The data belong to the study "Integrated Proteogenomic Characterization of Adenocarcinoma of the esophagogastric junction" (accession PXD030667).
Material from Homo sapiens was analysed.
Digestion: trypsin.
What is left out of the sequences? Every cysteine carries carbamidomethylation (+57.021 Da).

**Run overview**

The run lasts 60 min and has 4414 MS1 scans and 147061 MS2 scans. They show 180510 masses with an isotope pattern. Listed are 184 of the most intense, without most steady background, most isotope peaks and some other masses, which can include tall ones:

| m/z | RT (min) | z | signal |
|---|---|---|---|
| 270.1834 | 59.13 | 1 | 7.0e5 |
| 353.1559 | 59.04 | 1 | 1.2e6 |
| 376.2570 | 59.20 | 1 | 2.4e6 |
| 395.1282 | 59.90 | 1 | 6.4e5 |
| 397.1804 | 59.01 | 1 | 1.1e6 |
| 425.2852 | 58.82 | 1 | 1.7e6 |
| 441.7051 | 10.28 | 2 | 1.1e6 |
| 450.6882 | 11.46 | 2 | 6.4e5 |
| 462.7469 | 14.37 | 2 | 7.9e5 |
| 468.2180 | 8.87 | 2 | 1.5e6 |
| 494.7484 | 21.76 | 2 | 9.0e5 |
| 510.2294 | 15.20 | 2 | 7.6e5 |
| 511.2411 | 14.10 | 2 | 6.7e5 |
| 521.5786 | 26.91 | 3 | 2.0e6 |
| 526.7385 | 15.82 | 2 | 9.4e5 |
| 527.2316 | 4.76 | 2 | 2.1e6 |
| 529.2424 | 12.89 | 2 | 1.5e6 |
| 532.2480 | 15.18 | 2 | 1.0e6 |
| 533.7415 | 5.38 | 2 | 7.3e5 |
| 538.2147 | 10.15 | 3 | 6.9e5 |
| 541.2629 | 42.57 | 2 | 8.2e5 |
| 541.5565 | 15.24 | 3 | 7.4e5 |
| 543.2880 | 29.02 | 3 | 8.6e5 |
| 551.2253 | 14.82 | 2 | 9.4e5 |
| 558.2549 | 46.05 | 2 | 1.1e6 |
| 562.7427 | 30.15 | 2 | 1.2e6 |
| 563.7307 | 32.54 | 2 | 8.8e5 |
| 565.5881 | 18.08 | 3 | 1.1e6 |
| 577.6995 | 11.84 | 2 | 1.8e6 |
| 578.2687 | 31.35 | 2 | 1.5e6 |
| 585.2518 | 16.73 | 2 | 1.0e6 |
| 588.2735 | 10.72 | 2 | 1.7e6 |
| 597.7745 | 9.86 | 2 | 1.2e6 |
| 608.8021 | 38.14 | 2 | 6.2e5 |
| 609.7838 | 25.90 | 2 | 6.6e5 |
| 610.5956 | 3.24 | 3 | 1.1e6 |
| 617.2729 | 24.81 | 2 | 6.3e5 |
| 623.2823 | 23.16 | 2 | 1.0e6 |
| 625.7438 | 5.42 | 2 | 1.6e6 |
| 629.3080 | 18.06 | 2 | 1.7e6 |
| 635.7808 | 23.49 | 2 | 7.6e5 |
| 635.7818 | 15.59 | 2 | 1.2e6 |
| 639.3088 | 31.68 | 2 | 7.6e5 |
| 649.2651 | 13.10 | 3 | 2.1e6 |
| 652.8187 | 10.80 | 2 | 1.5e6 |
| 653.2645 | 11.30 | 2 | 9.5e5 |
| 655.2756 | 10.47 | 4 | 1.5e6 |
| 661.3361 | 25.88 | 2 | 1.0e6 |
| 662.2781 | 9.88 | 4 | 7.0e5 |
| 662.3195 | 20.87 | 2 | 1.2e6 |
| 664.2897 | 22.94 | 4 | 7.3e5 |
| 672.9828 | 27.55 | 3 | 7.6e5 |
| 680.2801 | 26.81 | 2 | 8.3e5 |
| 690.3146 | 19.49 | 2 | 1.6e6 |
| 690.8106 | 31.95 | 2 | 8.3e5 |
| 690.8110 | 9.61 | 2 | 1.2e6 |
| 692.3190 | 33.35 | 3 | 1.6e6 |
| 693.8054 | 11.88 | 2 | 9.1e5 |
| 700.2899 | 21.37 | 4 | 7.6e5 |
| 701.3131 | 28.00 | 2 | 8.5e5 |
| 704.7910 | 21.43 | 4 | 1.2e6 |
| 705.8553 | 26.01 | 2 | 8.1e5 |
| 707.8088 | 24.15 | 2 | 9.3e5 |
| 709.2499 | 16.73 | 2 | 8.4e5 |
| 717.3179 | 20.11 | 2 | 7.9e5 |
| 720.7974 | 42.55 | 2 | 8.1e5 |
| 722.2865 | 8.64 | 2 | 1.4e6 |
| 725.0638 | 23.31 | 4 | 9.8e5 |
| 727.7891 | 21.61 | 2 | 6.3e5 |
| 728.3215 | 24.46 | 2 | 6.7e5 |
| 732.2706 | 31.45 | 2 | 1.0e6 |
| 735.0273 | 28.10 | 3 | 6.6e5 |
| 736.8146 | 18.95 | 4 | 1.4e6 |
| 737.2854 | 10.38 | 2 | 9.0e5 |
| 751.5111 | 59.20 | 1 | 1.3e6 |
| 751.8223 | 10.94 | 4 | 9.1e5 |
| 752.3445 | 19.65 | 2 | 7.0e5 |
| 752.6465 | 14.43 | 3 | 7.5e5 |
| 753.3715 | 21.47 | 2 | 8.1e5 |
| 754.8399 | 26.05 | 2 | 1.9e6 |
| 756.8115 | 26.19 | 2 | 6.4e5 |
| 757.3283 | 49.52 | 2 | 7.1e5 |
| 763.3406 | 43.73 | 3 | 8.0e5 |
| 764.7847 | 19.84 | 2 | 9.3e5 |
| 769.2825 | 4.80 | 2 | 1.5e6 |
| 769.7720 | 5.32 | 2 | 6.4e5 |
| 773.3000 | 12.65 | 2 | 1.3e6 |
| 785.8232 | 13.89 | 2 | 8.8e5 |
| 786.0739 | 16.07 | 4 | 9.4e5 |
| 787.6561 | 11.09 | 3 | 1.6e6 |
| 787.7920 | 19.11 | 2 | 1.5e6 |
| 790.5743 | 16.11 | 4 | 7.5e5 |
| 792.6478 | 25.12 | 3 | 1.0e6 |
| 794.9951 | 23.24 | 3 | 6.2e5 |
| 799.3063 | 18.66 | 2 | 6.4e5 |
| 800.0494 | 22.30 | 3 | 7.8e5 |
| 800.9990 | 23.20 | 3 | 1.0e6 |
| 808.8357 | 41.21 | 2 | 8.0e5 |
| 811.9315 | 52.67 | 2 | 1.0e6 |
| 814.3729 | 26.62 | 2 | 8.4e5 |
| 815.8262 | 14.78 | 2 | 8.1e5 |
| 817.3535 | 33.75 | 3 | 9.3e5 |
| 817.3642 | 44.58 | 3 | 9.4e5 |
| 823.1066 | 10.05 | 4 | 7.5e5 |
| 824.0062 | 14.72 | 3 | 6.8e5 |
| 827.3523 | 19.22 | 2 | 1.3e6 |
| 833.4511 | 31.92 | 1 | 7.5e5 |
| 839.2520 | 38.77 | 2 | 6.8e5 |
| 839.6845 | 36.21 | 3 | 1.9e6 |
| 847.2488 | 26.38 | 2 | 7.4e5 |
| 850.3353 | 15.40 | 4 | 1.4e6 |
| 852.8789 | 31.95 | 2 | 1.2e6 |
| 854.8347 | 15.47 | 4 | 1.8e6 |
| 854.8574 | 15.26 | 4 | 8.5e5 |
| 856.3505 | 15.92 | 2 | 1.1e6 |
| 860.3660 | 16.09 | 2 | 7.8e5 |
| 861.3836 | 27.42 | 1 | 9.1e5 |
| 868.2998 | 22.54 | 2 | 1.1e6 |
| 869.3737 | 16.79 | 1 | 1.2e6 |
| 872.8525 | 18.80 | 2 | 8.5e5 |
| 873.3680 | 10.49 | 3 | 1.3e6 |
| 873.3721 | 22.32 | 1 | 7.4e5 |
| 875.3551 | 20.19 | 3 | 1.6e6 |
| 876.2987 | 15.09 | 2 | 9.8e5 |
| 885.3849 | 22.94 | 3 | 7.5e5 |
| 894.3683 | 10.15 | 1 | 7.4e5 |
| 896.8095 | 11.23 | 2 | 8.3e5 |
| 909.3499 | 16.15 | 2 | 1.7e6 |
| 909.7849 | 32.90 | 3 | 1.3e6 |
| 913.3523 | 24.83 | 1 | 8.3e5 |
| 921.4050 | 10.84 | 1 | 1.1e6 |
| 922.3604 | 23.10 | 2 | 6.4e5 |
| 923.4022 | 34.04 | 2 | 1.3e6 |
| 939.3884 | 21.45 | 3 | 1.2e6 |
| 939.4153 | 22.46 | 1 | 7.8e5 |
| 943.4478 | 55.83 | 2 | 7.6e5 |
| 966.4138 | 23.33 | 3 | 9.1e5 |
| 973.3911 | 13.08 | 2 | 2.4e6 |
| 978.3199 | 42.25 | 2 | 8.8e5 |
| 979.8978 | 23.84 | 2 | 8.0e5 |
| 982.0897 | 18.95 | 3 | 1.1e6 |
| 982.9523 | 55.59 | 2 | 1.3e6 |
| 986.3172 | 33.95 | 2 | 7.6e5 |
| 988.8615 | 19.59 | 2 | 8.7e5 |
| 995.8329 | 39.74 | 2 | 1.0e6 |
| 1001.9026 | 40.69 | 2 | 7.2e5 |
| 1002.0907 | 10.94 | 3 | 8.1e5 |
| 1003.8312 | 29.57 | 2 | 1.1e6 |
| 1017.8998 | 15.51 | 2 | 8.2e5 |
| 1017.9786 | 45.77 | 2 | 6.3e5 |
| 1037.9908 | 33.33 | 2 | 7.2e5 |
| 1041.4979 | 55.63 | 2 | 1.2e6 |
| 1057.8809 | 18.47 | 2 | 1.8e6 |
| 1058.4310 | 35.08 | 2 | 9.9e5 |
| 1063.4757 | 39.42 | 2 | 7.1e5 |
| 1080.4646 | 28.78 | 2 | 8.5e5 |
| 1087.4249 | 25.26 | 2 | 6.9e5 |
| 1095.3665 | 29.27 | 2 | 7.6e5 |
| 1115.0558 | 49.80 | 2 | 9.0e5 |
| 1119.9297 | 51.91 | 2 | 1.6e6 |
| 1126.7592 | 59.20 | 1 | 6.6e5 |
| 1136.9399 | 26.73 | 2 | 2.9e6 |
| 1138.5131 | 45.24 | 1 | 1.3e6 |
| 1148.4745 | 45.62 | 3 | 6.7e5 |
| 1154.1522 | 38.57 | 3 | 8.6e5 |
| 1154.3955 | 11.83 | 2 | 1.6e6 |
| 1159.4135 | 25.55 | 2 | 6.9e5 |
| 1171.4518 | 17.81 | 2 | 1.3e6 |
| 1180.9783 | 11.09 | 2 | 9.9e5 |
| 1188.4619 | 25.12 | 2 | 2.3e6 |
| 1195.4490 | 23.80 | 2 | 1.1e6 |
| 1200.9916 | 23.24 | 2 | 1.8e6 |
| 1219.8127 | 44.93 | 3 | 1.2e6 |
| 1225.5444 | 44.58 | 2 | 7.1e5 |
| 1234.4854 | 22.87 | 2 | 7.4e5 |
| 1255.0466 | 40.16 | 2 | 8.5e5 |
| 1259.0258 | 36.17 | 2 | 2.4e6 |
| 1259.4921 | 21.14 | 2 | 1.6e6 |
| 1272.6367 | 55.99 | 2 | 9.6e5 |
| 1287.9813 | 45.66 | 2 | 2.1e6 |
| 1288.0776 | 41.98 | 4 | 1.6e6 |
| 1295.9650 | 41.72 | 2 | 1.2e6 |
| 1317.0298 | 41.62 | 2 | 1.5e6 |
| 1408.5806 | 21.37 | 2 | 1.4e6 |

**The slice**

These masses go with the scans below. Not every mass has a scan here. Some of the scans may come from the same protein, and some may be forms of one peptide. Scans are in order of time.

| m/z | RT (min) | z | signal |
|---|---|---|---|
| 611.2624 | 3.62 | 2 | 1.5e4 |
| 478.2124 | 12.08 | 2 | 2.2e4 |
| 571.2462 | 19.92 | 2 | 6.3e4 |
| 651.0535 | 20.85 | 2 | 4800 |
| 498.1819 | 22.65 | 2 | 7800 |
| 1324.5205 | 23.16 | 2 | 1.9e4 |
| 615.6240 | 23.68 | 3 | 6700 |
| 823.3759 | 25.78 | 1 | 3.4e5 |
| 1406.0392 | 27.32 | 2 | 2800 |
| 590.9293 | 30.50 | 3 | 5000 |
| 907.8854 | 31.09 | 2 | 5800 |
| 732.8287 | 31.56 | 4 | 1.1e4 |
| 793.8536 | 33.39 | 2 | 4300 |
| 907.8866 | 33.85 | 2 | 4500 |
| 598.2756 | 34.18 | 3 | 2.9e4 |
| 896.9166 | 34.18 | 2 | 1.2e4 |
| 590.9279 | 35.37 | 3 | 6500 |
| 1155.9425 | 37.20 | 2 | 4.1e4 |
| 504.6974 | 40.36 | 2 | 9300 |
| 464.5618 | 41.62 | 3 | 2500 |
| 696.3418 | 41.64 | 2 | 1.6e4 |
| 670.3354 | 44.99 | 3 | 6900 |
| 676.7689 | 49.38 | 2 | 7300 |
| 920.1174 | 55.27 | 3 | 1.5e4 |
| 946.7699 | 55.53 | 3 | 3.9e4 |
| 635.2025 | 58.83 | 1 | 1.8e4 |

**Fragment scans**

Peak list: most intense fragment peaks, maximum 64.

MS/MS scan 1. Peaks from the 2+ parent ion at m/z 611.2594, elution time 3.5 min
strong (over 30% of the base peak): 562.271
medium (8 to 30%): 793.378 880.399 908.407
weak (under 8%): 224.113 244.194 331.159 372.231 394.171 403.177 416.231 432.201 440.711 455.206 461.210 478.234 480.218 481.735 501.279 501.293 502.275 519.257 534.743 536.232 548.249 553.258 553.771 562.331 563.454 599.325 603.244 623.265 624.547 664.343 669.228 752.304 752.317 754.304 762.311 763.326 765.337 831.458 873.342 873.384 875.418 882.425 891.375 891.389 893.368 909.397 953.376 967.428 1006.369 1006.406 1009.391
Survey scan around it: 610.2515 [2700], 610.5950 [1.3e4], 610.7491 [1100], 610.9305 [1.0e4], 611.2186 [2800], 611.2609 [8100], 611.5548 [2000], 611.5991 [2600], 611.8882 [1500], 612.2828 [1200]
Candidates, best first:
1. SKDEYEKS(+79.97)R: 0.99
Annotated peaks:
331.159 b3
372.231 y3-H3PO4
440.711 b7++
501.279 y4-H3PO4
536.232 int. KDEY
562.271 precursor-H3PO4++
623.265 b5
664.343 y5-H3PO4
752.304 b6
762.311 y5
793.378 y6-H3PO4
873.342 y6-H2O
880.399 b7
908.407 y7-H3PO4
1006.369 y7

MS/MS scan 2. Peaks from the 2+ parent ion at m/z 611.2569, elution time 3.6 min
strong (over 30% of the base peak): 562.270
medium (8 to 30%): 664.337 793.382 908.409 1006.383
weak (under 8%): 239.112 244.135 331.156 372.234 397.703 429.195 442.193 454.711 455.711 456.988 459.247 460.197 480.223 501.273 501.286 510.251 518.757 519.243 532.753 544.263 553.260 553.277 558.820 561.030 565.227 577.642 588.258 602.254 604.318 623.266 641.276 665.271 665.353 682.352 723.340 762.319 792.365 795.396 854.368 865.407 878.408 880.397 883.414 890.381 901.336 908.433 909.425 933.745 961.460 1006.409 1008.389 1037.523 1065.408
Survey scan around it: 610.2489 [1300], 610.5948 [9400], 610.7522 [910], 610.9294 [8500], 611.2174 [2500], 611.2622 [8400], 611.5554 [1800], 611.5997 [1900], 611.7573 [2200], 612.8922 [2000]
Same precursor as scan 1 and at about the same time. Recurring here: that scan's b3, b5, b7, y5 and y7.
Candidates, best first:
1. SKDEYEKS(+79.97)R: 0.99
Annotated peaks:
244.135 y2-H3PO4
331.156 b3
372.234 y3-H3PO4
442.193 b4-H2O
454.711 y7-H3PO4++
460.197 b4
501.273 y4-H3PO4
518.757 y8-H3PO4++
562.270 precursor-H3PO4++
602.254 precursor-H2O++
623.266 b5
664.337 y5-H3PO4
762.319 y5
793.382 y6-H3PO4
880.397 b7
908.409 y7-H3PO4
1006.383 y7

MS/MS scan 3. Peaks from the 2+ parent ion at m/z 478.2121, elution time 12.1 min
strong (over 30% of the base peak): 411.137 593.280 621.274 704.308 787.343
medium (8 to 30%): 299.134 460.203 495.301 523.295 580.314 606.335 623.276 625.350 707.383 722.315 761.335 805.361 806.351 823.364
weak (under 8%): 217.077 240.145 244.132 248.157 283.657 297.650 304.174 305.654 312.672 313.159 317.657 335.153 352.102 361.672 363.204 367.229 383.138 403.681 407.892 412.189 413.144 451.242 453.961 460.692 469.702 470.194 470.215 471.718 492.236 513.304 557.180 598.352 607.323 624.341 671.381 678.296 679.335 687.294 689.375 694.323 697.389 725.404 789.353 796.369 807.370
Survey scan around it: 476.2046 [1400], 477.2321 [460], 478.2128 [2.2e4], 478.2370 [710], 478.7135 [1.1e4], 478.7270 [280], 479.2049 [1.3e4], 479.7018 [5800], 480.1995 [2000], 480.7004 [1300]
Candidates, best first:
1. SRS(+79.97)PITTN: 0.80
2. S(+79.97)RSPITTN: 0.05
Annotated peaks (best match):
312.672 b6-H3PO4++
313.159 b3-H3PO4
335.153 y3
361.672 b6++
363.204 b7-H3PO4++
383.138 a3
403.681 b7-NH3++
411.137 b3
412.189 b7++
469.702 precursor-NH3++
523.295 b5-H3PO4
593.280 a5
621.274 b5
624.341 b6-H3PO4
694.323 a6
704.308 b6-H2O
722.315 b6
725.404 b7-H3PO4
805.361 b7-H2O
806.351 b7-NH3
823.364 b7

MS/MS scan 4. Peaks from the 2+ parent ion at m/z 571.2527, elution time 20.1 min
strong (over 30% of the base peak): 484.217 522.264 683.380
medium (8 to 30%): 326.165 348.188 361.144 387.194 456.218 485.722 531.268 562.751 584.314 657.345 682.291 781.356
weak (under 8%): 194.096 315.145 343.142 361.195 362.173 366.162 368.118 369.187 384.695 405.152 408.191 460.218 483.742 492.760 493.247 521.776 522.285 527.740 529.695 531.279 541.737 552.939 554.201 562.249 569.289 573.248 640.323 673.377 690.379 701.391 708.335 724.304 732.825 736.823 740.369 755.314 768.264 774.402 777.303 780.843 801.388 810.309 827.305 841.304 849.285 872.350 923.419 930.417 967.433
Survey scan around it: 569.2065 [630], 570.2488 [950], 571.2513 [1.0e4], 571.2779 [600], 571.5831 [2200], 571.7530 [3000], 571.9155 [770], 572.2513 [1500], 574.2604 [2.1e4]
Candidates, best first:
1. SSWVKS(+79.97)PDR: 0.99
Annotated peaks:
343.142 b3-H2O
361.144 b3
369.187 y3-H2O
387.194 y3
456.218 y4-H3PO4
460.218 b4
484.217 y7++
522.264 precursor-H3PO4++
527.740 y8++
554.201 y4
562.249 precursor-H2O++
562.751 precursor-NH3++
584.314 y5-H3PO4
657.345 b6-H3PO4
682.291 y5
683.380 y6-H3PO4
755.314 b6
781.356 y6
967.433 y7

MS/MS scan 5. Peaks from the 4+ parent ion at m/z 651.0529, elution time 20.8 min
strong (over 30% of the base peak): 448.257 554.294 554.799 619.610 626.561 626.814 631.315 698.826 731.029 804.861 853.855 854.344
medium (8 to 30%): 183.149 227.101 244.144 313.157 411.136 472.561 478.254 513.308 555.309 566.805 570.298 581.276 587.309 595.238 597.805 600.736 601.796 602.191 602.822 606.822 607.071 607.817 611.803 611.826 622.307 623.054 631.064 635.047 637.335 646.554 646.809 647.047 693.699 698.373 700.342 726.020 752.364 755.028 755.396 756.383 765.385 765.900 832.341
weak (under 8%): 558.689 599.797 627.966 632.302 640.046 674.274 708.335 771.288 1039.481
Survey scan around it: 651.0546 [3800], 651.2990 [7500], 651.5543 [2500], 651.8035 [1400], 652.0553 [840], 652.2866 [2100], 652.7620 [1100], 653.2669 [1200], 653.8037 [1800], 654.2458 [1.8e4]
Candidates, best first:
1. SRS(+79.97)PITTNHRPS(+79.97)PDPEQRPLR: 0.80
2. S(+79.97)RSPITTNHRPS(+79.97)PDPEQRPLR: 0.05
Annotated peaks (best match):
227.101 int. PE
244.144 b2
313.157 b3-H3PO4
411.136 b3
448.257 y7++
554.294 y9++
554.799 y9++ M+1
566.805 b10-H3PO4++
626.561 precursor-H3PO4++++
626.814 precursor-H3PO4++++ M+1
637.335 y11-H3PO4++
646.554 precursor-H2O++++
646.809 precursor-NH3++++
698.826 b12-H3PO4++
731.029 y18+++
804.861 b14-H3PO4++
853.855 b14++

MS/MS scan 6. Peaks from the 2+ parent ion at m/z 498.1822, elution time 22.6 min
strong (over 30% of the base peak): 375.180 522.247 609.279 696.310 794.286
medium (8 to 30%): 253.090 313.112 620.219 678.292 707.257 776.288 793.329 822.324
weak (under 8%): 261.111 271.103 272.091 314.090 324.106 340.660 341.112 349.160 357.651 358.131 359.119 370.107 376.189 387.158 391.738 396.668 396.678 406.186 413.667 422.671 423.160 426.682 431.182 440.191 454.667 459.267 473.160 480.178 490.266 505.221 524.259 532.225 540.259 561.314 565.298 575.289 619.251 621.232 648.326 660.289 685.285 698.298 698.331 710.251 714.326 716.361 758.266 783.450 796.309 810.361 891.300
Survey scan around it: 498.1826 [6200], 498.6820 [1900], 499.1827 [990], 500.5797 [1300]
Candidates, best first:
1. SNSSFMS(+79.97)R: 0.99
Annotated peaks:
271.103 b3-H2O
272.091 b3-NH3
324.106 y2-H2O
358.131 b4-H2O
359.119 b4-NH3
375.180 y3-H3PO4
454.667 y7++
473.160 y3
522.247 y4-H3PO4
609.279 y5-H3PO4
620.219 y4
696.310 y6-H3PO4
707.257 y5
776.288 y6-H2O
794.286 y6
810.361 y7-H3PO4
891.300 y7-NH3

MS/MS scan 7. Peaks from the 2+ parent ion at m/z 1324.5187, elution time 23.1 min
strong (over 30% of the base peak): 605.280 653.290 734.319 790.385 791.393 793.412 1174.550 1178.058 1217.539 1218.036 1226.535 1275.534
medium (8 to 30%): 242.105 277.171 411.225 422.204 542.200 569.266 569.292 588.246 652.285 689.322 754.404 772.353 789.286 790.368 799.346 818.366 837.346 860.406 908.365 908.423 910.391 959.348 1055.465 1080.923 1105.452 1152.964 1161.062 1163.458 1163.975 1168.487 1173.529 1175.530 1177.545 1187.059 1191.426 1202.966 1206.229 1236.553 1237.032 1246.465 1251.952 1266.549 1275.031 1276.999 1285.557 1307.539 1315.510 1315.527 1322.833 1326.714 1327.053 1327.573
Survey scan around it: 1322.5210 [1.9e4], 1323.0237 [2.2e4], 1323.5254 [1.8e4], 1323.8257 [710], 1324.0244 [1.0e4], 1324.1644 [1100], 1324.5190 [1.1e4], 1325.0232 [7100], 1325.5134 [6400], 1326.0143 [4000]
Candidates, best first: no confident match

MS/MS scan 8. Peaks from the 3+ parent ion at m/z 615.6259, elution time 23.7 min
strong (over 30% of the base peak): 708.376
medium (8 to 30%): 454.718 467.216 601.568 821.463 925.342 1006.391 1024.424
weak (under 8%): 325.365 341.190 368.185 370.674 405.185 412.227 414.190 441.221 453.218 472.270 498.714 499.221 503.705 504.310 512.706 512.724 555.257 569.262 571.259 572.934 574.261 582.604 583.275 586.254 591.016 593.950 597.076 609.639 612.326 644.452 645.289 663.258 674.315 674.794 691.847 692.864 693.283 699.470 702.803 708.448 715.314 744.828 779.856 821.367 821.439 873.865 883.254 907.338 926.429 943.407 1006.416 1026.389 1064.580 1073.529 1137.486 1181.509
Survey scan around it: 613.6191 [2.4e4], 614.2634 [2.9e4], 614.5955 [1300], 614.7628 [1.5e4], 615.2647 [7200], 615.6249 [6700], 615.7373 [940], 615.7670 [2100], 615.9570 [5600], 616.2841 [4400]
Candidates, best first:
1. M(+15.99)SKPGS(+79.97)PGSVIPAQAHGK: 0.95
Annotated peaks:
341.190 y3
370.674 b8-H3PO4++
412.227 y4
414.190 b9-H3PO4++
499.221 b5-H2O
503.705 b10-H2O++
512.706 b10++
569.262 b11++
586.254 b6-H3PO4
692.864 y15-H3PO4++
708.376 y7
821.367 b16++
821.463 y8
907.338 b9-H2O
925.342 b9
926.429 b10-H3PO4
1006.416 b10-H2O
1024.424 b10
1064.580 y11
1137.486 b11

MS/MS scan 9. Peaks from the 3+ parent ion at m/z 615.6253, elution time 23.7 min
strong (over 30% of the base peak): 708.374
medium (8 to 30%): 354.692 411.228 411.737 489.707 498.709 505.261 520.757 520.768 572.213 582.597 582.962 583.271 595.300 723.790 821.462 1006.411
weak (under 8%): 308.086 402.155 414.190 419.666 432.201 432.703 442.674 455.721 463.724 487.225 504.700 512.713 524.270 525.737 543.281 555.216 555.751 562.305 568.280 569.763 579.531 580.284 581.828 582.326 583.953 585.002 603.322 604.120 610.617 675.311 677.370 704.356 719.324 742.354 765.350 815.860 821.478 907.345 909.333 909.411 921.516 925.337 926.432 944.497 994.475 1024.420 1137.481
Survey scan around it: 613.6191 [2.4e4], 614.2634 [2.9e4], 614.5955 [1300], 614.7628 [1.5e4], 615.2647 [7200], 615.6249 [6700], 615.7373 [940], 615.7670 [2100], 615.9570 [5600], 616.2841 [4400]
Candidates, best first:
1. M(+15.99)SKPGS(+79.97)PGSVIPAQAHGK: 0.45
2. M(+15.99)S(+79.97)KPGSPGSVIPAQAHGK: 0.10
Annotated peaks (best match):
354.692 y7++
411.228 y8++
414.190 b9-H3PO4++
419.666 b8++
463.724 b10-H3PO4++
512.713 b10++
582.962 precursor-H3PO4+++
708.374 y7
821.462 y8
907.345 b9-H2O
925.337 b9
926.432 b10-H3PO4
1006.411 b10-H2O
1024.420 b10
1137.481 b11

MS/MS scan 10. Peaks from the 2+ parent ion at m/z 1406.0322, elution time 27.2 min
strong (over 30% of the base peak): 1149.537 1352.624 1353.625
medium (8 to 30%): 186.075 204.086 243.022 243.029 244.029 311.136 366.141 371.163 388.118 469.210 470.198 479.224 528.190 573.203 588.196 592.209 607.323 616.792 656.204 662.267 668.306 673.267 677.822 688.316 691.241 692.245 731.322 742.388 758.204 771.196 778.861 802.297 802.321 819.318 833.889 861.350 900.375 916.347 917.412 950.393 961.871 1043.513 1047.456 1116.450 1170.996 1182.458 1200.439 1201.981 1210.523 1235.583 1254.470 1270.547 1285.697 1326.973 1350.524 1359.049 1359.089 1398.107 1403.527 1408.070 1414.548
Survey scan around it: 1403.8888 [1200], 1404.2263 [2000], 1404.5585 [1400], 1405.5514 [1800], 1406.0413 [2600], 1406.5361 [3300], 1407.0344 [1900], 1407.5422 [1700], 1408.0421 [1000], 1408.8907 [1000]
Candidates, best first:
1. MYMVMEYCVCGMQEMLDS(+79.97)VPEK isolated at M+1: 0.50
2. MYMVMEYCVCGMQ(+0.98)EMLDS(+79.97)VPEK: 0.05
Annotated peaks (best match):
802.321 y13++

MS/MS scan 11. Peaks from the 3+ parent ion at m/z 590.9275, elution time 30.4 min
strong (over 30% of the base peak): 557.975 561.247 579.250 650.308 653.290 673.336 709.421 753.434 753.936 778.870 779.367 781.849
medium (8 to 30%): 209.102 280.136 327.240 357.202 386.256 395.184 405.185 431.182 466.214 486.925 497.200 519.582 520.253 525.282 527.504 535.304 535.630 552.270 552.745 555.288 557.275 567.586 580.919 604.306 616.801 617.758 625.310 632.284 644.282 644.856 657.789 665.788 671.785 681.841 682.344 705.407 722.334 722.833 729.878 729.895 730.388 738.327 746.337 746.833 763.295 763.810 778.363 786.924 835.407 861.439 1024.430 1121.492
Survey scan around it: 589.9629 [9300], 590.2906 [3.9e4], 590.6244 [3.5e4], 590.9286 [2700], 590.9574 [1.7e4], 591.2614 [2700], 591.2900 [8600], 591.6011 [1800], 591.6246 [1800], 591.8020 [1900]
Candidates, best first:
1. AHAWPSPYKDY(+79.97)EVK: 0.50
2. AHAWPSPY(+79.97)KDYEVK: 0.40
Annotated peaks (best match):
209.102 b2
280.136 b3
395.184 int. HAW
466.214 b4
552.745 y8-NH3++
561.247 y8++
632.284 b6-H2O
644.282 y10-H2O++
650.308 b6
653.290 y10++
746.337 y11++
746.833 y11++ M+1
781.849 y12++
1024.430 y7
1121.492 y8

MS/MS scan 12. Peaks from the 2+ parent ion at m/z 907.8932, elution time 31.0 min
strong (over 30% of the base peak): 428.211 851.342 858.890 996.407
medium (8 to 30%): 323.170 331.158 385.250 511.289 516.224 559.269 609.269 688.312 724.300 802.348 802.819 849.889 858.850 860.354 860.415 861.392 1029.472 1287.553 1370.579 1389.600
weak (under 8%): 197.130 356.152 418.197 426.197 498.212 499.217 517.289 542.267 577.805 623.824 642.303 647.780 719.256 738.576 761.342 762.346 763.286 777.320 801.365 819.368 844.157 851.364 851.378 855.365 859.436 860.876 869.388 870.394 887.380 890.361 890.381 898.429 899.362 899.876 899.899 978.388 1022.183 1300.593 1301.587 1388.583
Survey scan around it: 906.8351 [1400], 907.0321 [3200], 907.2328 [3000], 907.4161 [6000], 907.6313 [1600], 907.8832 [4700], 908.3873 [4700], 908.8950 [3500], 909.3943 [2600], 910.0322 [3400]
Candidates, best first:
1. LPSSSSEMGSQDGS(+79.97)PLR: 0.99
Annotated peaks:
385.250 y3
511.289 y5-H3PO4
559.269 b6
609.269 y5
688.312 b7
724.300 y6
802.348 y16-H3PO4++
802.819 y15++
819.368 b8
851.342 y16++
858.890 precursor-H3PO4++
898.429 y9-H3PO4
899.362 precursor-NH3++
978.388 y9-H2O
996.407 y9
1029.472 y10-H3PO4

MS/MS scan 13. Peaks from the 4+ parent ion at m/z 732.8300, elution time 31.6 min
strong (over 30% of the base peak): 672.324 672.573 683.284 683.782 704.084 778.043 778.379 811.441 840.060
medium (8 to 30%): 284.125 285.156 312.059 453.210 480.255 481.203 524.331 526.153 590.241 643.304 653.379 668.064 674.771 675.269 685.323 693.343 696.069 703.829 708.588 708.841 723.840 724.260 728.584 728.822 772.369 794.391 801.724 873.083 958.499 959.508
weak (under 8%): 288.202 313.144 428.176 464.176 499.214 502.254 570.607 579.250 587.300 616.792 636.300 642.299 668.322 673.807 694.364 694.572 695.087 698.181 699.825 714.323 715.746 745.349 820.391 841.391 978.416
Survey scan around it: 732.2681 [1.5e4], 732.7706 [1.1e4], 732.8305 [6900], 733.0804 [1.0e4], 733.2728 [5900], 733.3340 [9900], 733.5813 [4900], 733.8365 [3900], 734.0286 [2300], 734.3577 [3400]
Candidates, best first:
1. GS(+79.97)SVDAPPRPCHTTPDSQFGTEHVLR: 0.45
2. GSS(+79.97)VDAPPRPCHTTPDSQFGTEHVLR: 0.45
Annotated peaks (best match):
284.125 int. DAP
288.202 y2
312.059 b3
428.176 b5-H3PO4
499.214 b6-H3PO4
524.331 y4
526.153 b5
587.300 y10++
636.300 y11-NH3++
653.379 y5
693.343 y12++
728.584 precursor-NH3++++
778.043 y20+++
778.379 y20+++ M+1
794.391 y14++
801.724 y21+++
811.441 y7
840.060 y22+++
873.083 y23+++
958.499 y8

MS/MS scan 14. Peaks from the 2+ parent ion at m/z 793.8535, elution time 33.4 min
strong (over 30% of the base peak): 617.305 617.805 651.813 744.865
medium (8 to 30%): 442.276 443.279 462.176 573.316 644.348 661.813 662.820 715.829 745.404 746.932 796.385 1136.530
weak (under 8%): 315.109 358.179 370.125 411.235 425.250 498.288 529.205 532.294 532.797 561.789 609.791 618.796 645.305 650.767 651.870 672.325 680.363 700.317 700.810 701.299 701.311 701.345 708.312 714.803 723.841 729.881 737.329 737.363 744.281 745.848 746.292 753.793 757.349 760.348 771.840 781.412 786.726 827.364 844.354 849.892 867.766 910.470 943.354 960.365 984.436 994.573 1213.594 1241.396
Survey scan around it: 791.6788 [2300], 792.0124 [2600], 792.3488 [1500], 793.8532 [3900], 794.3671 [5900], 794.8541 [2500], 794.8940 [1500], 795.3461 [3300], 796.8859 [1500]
Candidates, best first:
1. SVS(+79.97)PPEEHAMPIGR: 0.99
Annotated peaks:
425.250 y4-NH3
442.276 y4
573.316 y5
617.305 y11++
617.805 y11++ M+1
644.348 y6
651.813 y12-H3PO4++
700.810 y12++
701.311 y12++ M+1
701.345 y13-H3PO4++
708.312 b7-H3PO4
744.865 precursor-H3PO4++
781.412 y7
943.354 b8

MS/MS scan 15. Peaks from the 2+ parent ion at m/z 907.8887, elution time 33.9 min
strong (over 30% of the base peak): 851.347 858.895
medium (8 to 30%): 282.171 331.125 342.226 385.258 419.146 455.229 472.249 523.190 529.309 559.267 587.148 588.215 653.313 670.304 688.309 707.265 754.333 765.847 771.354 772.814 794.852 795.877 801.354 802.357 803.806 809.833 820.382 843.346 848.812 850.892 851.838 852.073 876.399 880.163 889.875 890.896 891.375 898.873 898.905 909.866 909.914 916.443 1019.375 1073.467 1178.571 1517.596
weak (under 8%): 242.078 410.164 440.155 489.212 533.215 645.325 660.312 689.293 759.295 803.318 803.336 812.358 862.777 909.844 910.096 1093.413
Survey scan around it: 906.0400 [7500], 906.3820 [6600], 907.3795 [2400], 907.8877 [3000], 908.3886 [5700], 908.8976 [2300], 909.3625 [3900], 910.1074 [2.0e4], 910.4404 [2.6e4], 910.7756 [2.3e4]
Candidates, best first:
1. LPSSSS(+79.97)EMGSQDGSPLR: 0.50
2. LPSSS(+79.97)SEMGSQDGSPLR: 0.20
3. LPSS(+79.97)SSEMGSQDGSPLR: 0.15
4. LPSSSSEMGS(+79.97)QDGSPLR: 0.05
Annotated peaks (best match):
331.125 int. SQD
385.258 y3
472.249 b5
529.309 y5
670.304 b7-H3PO4
707.265 y13-NH3++
759.295 y14++
801.354 b8-H3PO4
802.357 y16-H3PO4++
851.347 y16++
858.895 precursor-H3PO4++
898.873 precursor-H2O++
916.443 y9
1073.467 b11-H3PO4
1517.596 y14

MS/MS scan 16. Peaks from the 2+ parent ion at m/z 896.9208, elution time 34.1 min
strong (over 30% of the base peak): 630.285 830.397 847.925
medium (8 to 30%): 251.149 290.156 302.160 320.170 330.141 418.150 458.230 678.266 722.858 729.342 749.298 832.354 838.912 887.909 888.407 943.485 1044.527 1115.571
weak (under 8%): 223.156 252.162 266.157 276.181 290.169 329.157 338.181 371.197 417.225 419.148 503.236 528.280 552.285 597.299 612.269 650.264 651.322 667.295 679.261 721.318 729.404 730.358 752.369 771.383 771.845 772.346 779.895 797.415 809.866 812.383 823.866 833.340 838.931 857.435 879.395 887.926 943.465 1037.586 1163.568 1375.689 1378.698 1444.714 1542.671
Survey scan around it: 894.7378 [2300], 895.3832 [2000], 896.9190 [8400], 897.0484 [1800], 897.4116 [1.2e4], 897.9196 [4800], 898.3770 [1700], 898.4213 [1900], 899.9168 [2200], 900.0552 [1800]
Candidates, best first:
1. HLS(+79.97)PYATLTVGDSSHK: 0.99
Annotated peaks:
223.156 a2
251.149 b2
320.170 b3-H3PO4
371.197 y3
417.225 b4-H3PO4
418.150 b3
458.230 y4
612.269 y6-H2O
630.285 y6
651.322 b6-H3PO4
678.266 b5
722.858 y14-H3PO4++
729.342 y7
749.298 b6
752.369 b7-H3PO4
771.845 y14++
772.346 y14++ M+1
812.383 y8-H2O
823.866 b15++
830.397 y8
832.354 b7-H2O
847.925 precursor-H3PO4++
887.909 precursor-H2O++
888.407 precursor-NH3++
943.485 y9
1044.527 y10
1115.571 y11
1163.568 b10
1375.689 y13
1444.714 y14-H3PO4
1542.671 y14

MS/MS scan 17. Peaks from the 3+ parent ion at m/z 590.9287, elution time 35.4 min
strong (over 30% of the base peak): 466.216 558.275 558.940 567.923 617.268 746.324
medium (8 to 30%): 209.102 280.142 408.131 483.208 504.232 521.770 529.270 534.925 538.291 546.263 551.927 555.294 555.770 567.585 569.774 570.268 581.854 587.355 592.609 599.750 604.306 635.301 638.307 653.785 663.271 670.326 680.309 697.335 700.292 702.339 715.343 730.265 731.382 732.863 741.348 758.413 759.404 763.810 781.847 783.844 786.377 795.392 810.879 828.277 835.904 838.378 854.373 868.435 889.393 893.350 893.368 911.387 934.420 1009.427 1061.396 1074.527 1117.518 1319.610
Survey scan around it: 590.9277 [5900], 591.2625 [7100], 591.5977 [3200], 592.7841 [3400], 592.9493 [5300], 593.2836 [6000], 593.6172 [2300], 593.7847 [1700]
Candidates, best first:
1. AHAWPS(+79.97)PYKDYEVK: 0.90
Annotated peaks:
209.102 b2
280.142 b3
466.216 b4
538.291 y4
555.770 y9-H3PO4++
558.275 precursor-H3PO4+++
604.306 y10-H3PO4++
617.268 b10++
635.301 y5-H2O
697.335 y11-H3PO4++
730.265 b6
732.863 y12-H3PO4++
746.324 y11++
781.847 y12++

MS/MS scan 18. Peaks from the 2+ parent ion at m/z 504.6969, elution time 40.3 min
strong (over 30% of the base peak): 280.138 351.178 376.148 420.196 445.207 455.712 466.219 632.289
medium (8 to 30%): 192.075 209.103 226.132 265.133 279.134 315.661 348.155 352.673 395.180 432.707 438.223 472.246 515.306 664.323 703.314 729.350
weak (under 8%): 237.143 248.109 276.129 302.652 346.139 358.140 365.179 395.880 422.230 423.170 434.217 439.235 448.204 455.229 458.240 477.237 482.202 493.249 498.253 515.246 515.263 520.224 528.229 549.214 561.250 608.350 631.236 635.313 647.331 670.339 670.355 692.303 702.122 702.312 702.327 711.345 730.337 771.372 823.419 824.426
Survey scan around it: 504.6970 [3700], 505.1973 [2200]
Relative to scan 17, this peptide measures about 762.39 Da lighter. Shared peaks include scan 17's b2, b3 and b4.
Candidates, best first:
1. AHAWPS(+79.97)PY: 0.99
Annotated peaks:
209.103 b2
279.134 y2
280.138 b3
348.155 y3-H3PO4
365.179 b7-H3PO4++
395.180 int. HAW
420.196 y7-H3PO4++
438.223 a4
445.207 y4-H3PO4
448.204 b4-H2O
455.712 precursor-H3PO4++
466.219 b4
632.289 b6-H3PO4
702.327 y6-H3PO4
729.350 b7-H3PO4

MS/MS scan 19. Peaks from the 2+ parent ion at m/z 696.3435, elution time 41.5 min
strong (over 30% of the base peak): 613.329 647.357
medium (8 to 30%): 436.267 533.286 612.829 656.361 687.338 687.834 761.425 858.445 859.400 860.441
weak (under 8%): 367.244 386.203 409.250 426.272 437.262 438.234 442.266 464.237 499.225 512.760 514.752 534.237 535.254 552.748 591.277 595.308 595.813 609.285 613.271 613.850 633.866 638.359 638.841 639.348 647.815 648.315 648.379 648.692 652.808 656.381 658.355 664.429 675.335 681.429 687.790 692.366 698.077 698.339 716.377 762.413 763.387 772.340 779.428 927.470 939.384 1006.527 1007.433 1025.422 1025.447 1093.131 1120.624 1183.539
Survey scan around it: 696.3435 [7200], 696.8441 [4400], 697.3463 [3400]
Candidates, best first:
1. PLRS(+79.97)PLDNMIR: 0.99
Annotated peaks:
367.244 b3
436.267 b4-H3PO4
438.234 b8-H3PO4++
464.237 y8-H3PO4++
533.286 y4
534.237 b4
552.748 b9++
591.277 y9++
609.285 b10++
647.357 precursor-H3PO4++
647.815 y10++
648.315 y5
687.338 precursor-H2O++
687.834 precursor-NH3++
761.425 b7-H3PO4
858.445 y7
859.400 b7
927.470 y8-H3PO4
1006.527 b9-H3PO4
1007.433 y8-H2O
1025.447 y8

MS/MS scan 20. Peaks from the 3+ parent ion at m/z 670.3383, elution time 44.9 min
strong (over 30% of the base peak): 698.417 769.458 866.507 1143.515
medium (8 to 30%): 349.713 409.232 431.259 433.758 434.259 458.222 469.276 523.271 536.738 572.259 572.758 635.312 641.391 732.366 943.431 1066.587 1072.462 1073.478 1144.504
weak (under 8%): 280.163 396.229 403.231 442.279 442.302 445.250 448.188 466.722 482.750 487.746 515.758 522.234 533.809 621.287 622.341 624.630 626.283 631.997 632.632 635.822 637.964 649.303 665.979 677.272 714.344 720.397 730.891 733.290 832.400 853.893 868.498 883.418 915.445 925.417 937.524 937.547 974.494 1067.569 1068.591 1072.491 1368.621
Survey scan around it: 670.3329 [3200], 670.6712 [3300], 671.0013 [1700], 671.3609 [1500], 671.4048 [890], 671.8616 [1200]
Candidates, best first:
1. LTHVDS(+79.97)PLEAPAGPLGQVK: 0.95
Annotated peaks:
349.713 y7++
431.259 y4
433.758 y9++
434.259 y9++ M+1
469.276 y10++
487.746 b9-H3PO4++
523.271 b10-H3PO4++
536.738 b9++
572.259 b10++
572.758 b10++ M+1
635.312 b6-H3PO4
635.822 b13-H3PO4++
641.391 y6
698.417 y7
730.891 y15-H3PO4++
732.366 b7-H3PO4
733.290 b6
769.458 y8
866.507 y9
925.417 b8-H2O
937.547 y10
943.431 b8
974.494 b9-H3PO4
1066.587 y11
1072.462 b9
1143.515 b10
1368.621 b13

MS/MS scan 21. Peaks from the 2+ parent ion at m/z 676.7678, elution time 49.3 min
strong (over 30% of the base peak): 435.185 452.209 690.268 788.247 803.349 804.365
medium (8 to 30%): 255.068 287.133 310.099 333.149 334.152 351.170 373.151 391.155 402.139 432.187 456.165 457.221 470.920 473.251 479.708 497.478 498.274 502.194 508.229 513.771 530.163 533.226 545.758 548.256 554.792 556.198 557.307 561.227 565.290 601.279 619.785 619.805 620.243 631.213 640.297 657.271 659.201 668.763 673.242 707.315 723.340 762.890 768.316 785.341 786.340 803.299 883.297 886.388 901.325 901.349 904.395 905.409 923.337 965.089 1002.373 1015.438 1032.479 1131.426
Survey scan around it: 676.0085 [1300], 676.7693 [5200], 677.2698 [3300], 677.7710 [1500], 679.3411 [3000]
Candidates, best first:
1. AYS(+79.97)QEEITQGF: 0.99
Annotated peaks:
287.133 int. TQG
351.170 y3
432.187 b4-H3PO4
435.185 y4-NH3
452.209 y4
530.163 b4
548.256 y5-NH3
561.227 b5-H3PO4
565.290 y5
659.201 b5
690.268 b6-H3PO4
788.247 b6
803.349 b7-H3PO4
901.325 b7
904.395 b8-H3PO4
1002.373 b8

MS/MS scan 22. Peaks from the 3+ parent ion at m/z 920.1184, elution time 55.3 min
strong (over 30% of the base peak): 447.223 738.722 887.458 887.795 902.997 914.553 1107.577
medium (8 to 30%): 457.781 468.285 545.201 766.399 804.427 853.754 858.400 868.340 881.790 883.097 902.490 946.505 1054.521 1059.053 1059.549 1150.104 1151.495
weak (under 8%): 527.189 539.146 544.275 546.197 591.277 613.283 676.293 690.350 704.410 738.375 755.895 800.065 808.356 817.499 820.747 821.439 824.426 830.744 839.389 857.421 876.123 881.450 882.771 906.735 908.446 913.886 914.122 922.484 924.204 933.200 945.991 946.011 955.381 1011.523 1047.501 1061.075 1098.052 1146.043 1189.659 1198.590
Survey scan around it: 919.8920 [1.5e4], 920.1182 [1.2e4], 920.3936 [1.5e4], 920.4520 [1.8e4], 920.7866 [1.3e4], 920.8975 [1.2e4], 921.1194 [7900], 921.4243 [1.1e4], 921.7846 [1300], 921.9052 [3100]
Candidates, best first:
1. IS(+79.97)YTPPESPVPSYASSTPLHVPVPR: 0.80
2. ISYT(+79.97)PPESPVPSYASSTPLHVPVPR: 0.15
3. ISY(+79.97)TPPESPVPSYASSTPLHVPVPR: 0.05
Annotated peaks (best match):
447.223 b4-H3PO4
457.781 y8++
468.285 y4
527.189 b4-H2O
544.275 b5-H3PO4
545.201 b4
704.410 y6
755.895 y14++
804.427 y15++
817.499 y7
857.421 b8-H3PO4
868.340 b7
887.458 precursor-H3PO4+++
887.795 precursor-H3PO4+++ M+1
902.490 y17++
902.997 y17++ M+1
914.122 precursor-H2O+++
914.553 y8
946.011 y18++
946.505 y18++ M+1
955.381 b8
1047.501 b20-H3PO4++
1059.053 y20++
1059.549 y20++ M+1
1107.577 y21++
1146.043 b21++
1151.495 b10
1189.659 y11

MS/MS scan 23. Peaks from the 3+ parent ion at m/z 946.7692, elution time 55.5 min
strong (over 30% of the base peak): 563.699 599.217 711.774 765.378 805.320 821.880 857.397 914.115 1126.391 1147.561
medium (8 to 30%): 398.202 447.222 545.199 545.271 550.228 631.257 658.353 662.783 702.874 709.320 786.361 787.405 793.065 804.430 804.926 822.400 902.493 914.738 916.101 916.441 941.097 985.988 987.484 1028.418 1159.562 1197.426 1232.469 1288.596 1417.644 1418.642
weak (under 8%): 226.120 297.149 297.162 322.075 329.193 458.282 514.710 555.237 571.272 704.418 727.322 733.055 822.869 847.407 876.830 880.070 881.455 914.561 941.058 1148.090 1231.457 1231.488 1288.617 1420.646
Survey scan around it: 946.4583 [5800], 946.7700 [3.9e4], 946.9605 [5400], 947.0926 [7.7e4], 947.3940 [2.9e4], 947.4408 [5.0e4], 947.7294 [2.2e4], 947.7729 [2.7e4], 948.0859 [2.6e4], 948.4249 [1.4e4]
Candidates, best first:
1. IS(+79.97)YTPPES(+79.97)PVPSYASSTPLHVPVPR: 0.60
2. ISYT(+79.97)PPES(+79.97)PVPSYASSTPLHVPVPR: 0.30
Annotated peaks (best match):
447.222 b4-H3PO4
545.199 b4
704.418 y6
804.430 y15++
804.926 y15++ M+1
902.493 y17++
914.115 precursor-H3PO4+++
914.561 y8
941.097 precursor-NH3+++
985.988 y18++
1147.561 y21++
1231.457 b10

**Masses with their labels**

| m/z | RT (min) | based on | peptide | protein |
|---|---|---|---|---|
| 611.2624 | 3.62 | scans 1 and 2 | SKDEYEKS(+79.97)R | SRSF6 |
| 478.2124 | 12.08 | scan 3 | SRS(+79.97)PITTN (site uncertain) | ETV6 |
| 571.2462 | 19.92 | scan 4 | SSWVKS(+79.97)PDR | KMT2E |
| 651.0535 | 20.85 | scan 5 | SRS(+79.97)PITTNHRPS(+79.97)PDPEQRPLR (site uncertain) | ETV6 |
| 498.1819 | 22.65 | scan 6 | SNSSFMS(+79.97)R | ESYT1 |
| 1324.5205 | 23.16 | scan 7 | not assigned | - |
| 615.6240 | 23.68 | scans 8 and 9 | M(+15.99)SKPGS(+79.97)PGSVIPAQAHGK | KMT2E |
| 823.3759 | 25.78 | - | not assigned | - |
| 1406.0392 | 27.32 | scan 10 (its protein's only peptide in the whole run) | MYMVMEYCVCGMQEMLDS(+79.97)VPEK isolated at M+1 (uncertain) | STK11, if the peptide is right (rests on one peptide) |
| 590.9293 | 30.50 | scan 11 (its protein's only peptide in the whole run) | AHAWPSPYKDY(+79.97)EVK (site uncertain) | GPRC5A (rests on one peptide) |
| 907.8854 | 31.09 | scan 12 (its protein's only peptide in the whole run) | LPSSSSEMGSQDGS(+79.97)PLR | GGT7 (rests on one peptide) |
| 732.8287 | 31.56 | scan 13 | GS(+79.97)SVDAPPRPCHTTPDSQFGTEHVLR (site uncertain) | ESYT1 |
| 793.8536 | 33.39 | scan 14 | SVS(+79.97)PPEEHAMPIGR | ETV6 |
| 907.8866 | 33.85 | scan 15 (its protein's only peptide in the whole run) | LPSSSS(+79.97)EMGSQDGSPLR (site uncertain) | GGT7 (rests on one peptide) |
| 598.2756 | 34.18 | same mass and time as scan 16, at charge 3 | HLS(+79.97)PYATLTVGDSSHK | ESYT1 |
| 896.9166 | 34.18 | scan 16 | HLS(+79.97)PYATLTVGDSSHK | ESYT1 |
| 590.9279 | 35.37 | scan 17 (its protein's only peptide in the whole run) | AHAWPS(+79.97)PYKDYEVK | GPRC5A (rests on one peptide) |
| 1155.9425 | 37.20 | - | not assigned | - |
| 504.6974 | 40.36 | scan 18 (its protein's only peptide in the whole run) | AHAWPS(+79.97)PY | GPRC5A (rests on one peptide) |
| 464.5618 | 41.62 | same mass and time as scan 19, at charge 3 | PLRS(+79.97)PLDNMIR | ETV6 |
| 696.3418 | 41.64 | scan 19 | PLRS(+79.97)PLDNMIR | ETV6 |
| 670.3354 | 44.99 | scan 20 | LTHVDS(+79.97)PLEAPAGPLGQVK | ESYT1 |
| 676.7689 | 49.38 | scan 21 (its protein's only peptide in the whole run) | AYS(+79.97)QEEITQGF | GPRC5A (rests on one peptide) |
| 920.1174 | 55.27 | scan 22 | IS(+79.97)YTPPESPVPSYASSTPLHVPVPR (site uncertain) | ETV6 |
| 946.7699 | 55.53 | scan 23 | IS(+79.97)YTPPES(+79.97)PVPSYASSTPLHVPVPR (site uncertain) | ETV6 |
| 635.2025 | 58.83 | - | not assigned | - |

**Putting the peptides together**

- Scans 3, 5, 14, 19, 22 and 23: 5 peptides of Transcription factor ETV6 (ETV6, P41212). These scans cover residues 15-39, 182-210 and 321-334 of its 452 residues.
- Scans 4 and 8: 2 peptides of Inactive histone-lysine N-methyltransferase 2E (KMT2E, Q8IZD2). These scans cover residues 1065-1073 and 1354-1371 of its 1858 residues. Scan 9 may belong here too.
- Scans 6, 13, 16 and 20: 4 peptides of Extended synaptotagmin-1 (ESYT1, Q9BSJ8). These scans cover residues 625-650, 818-833, 958-976 and 1061-1068 of its 1104 residues.
- Scans 11, 17, 18 and 21: 3 peptides of Retinoic acid-induced protein 3 (GPRC5A, Q8NFJ5). These scans cover residues 299-309 and 340-353 of its 357 residues.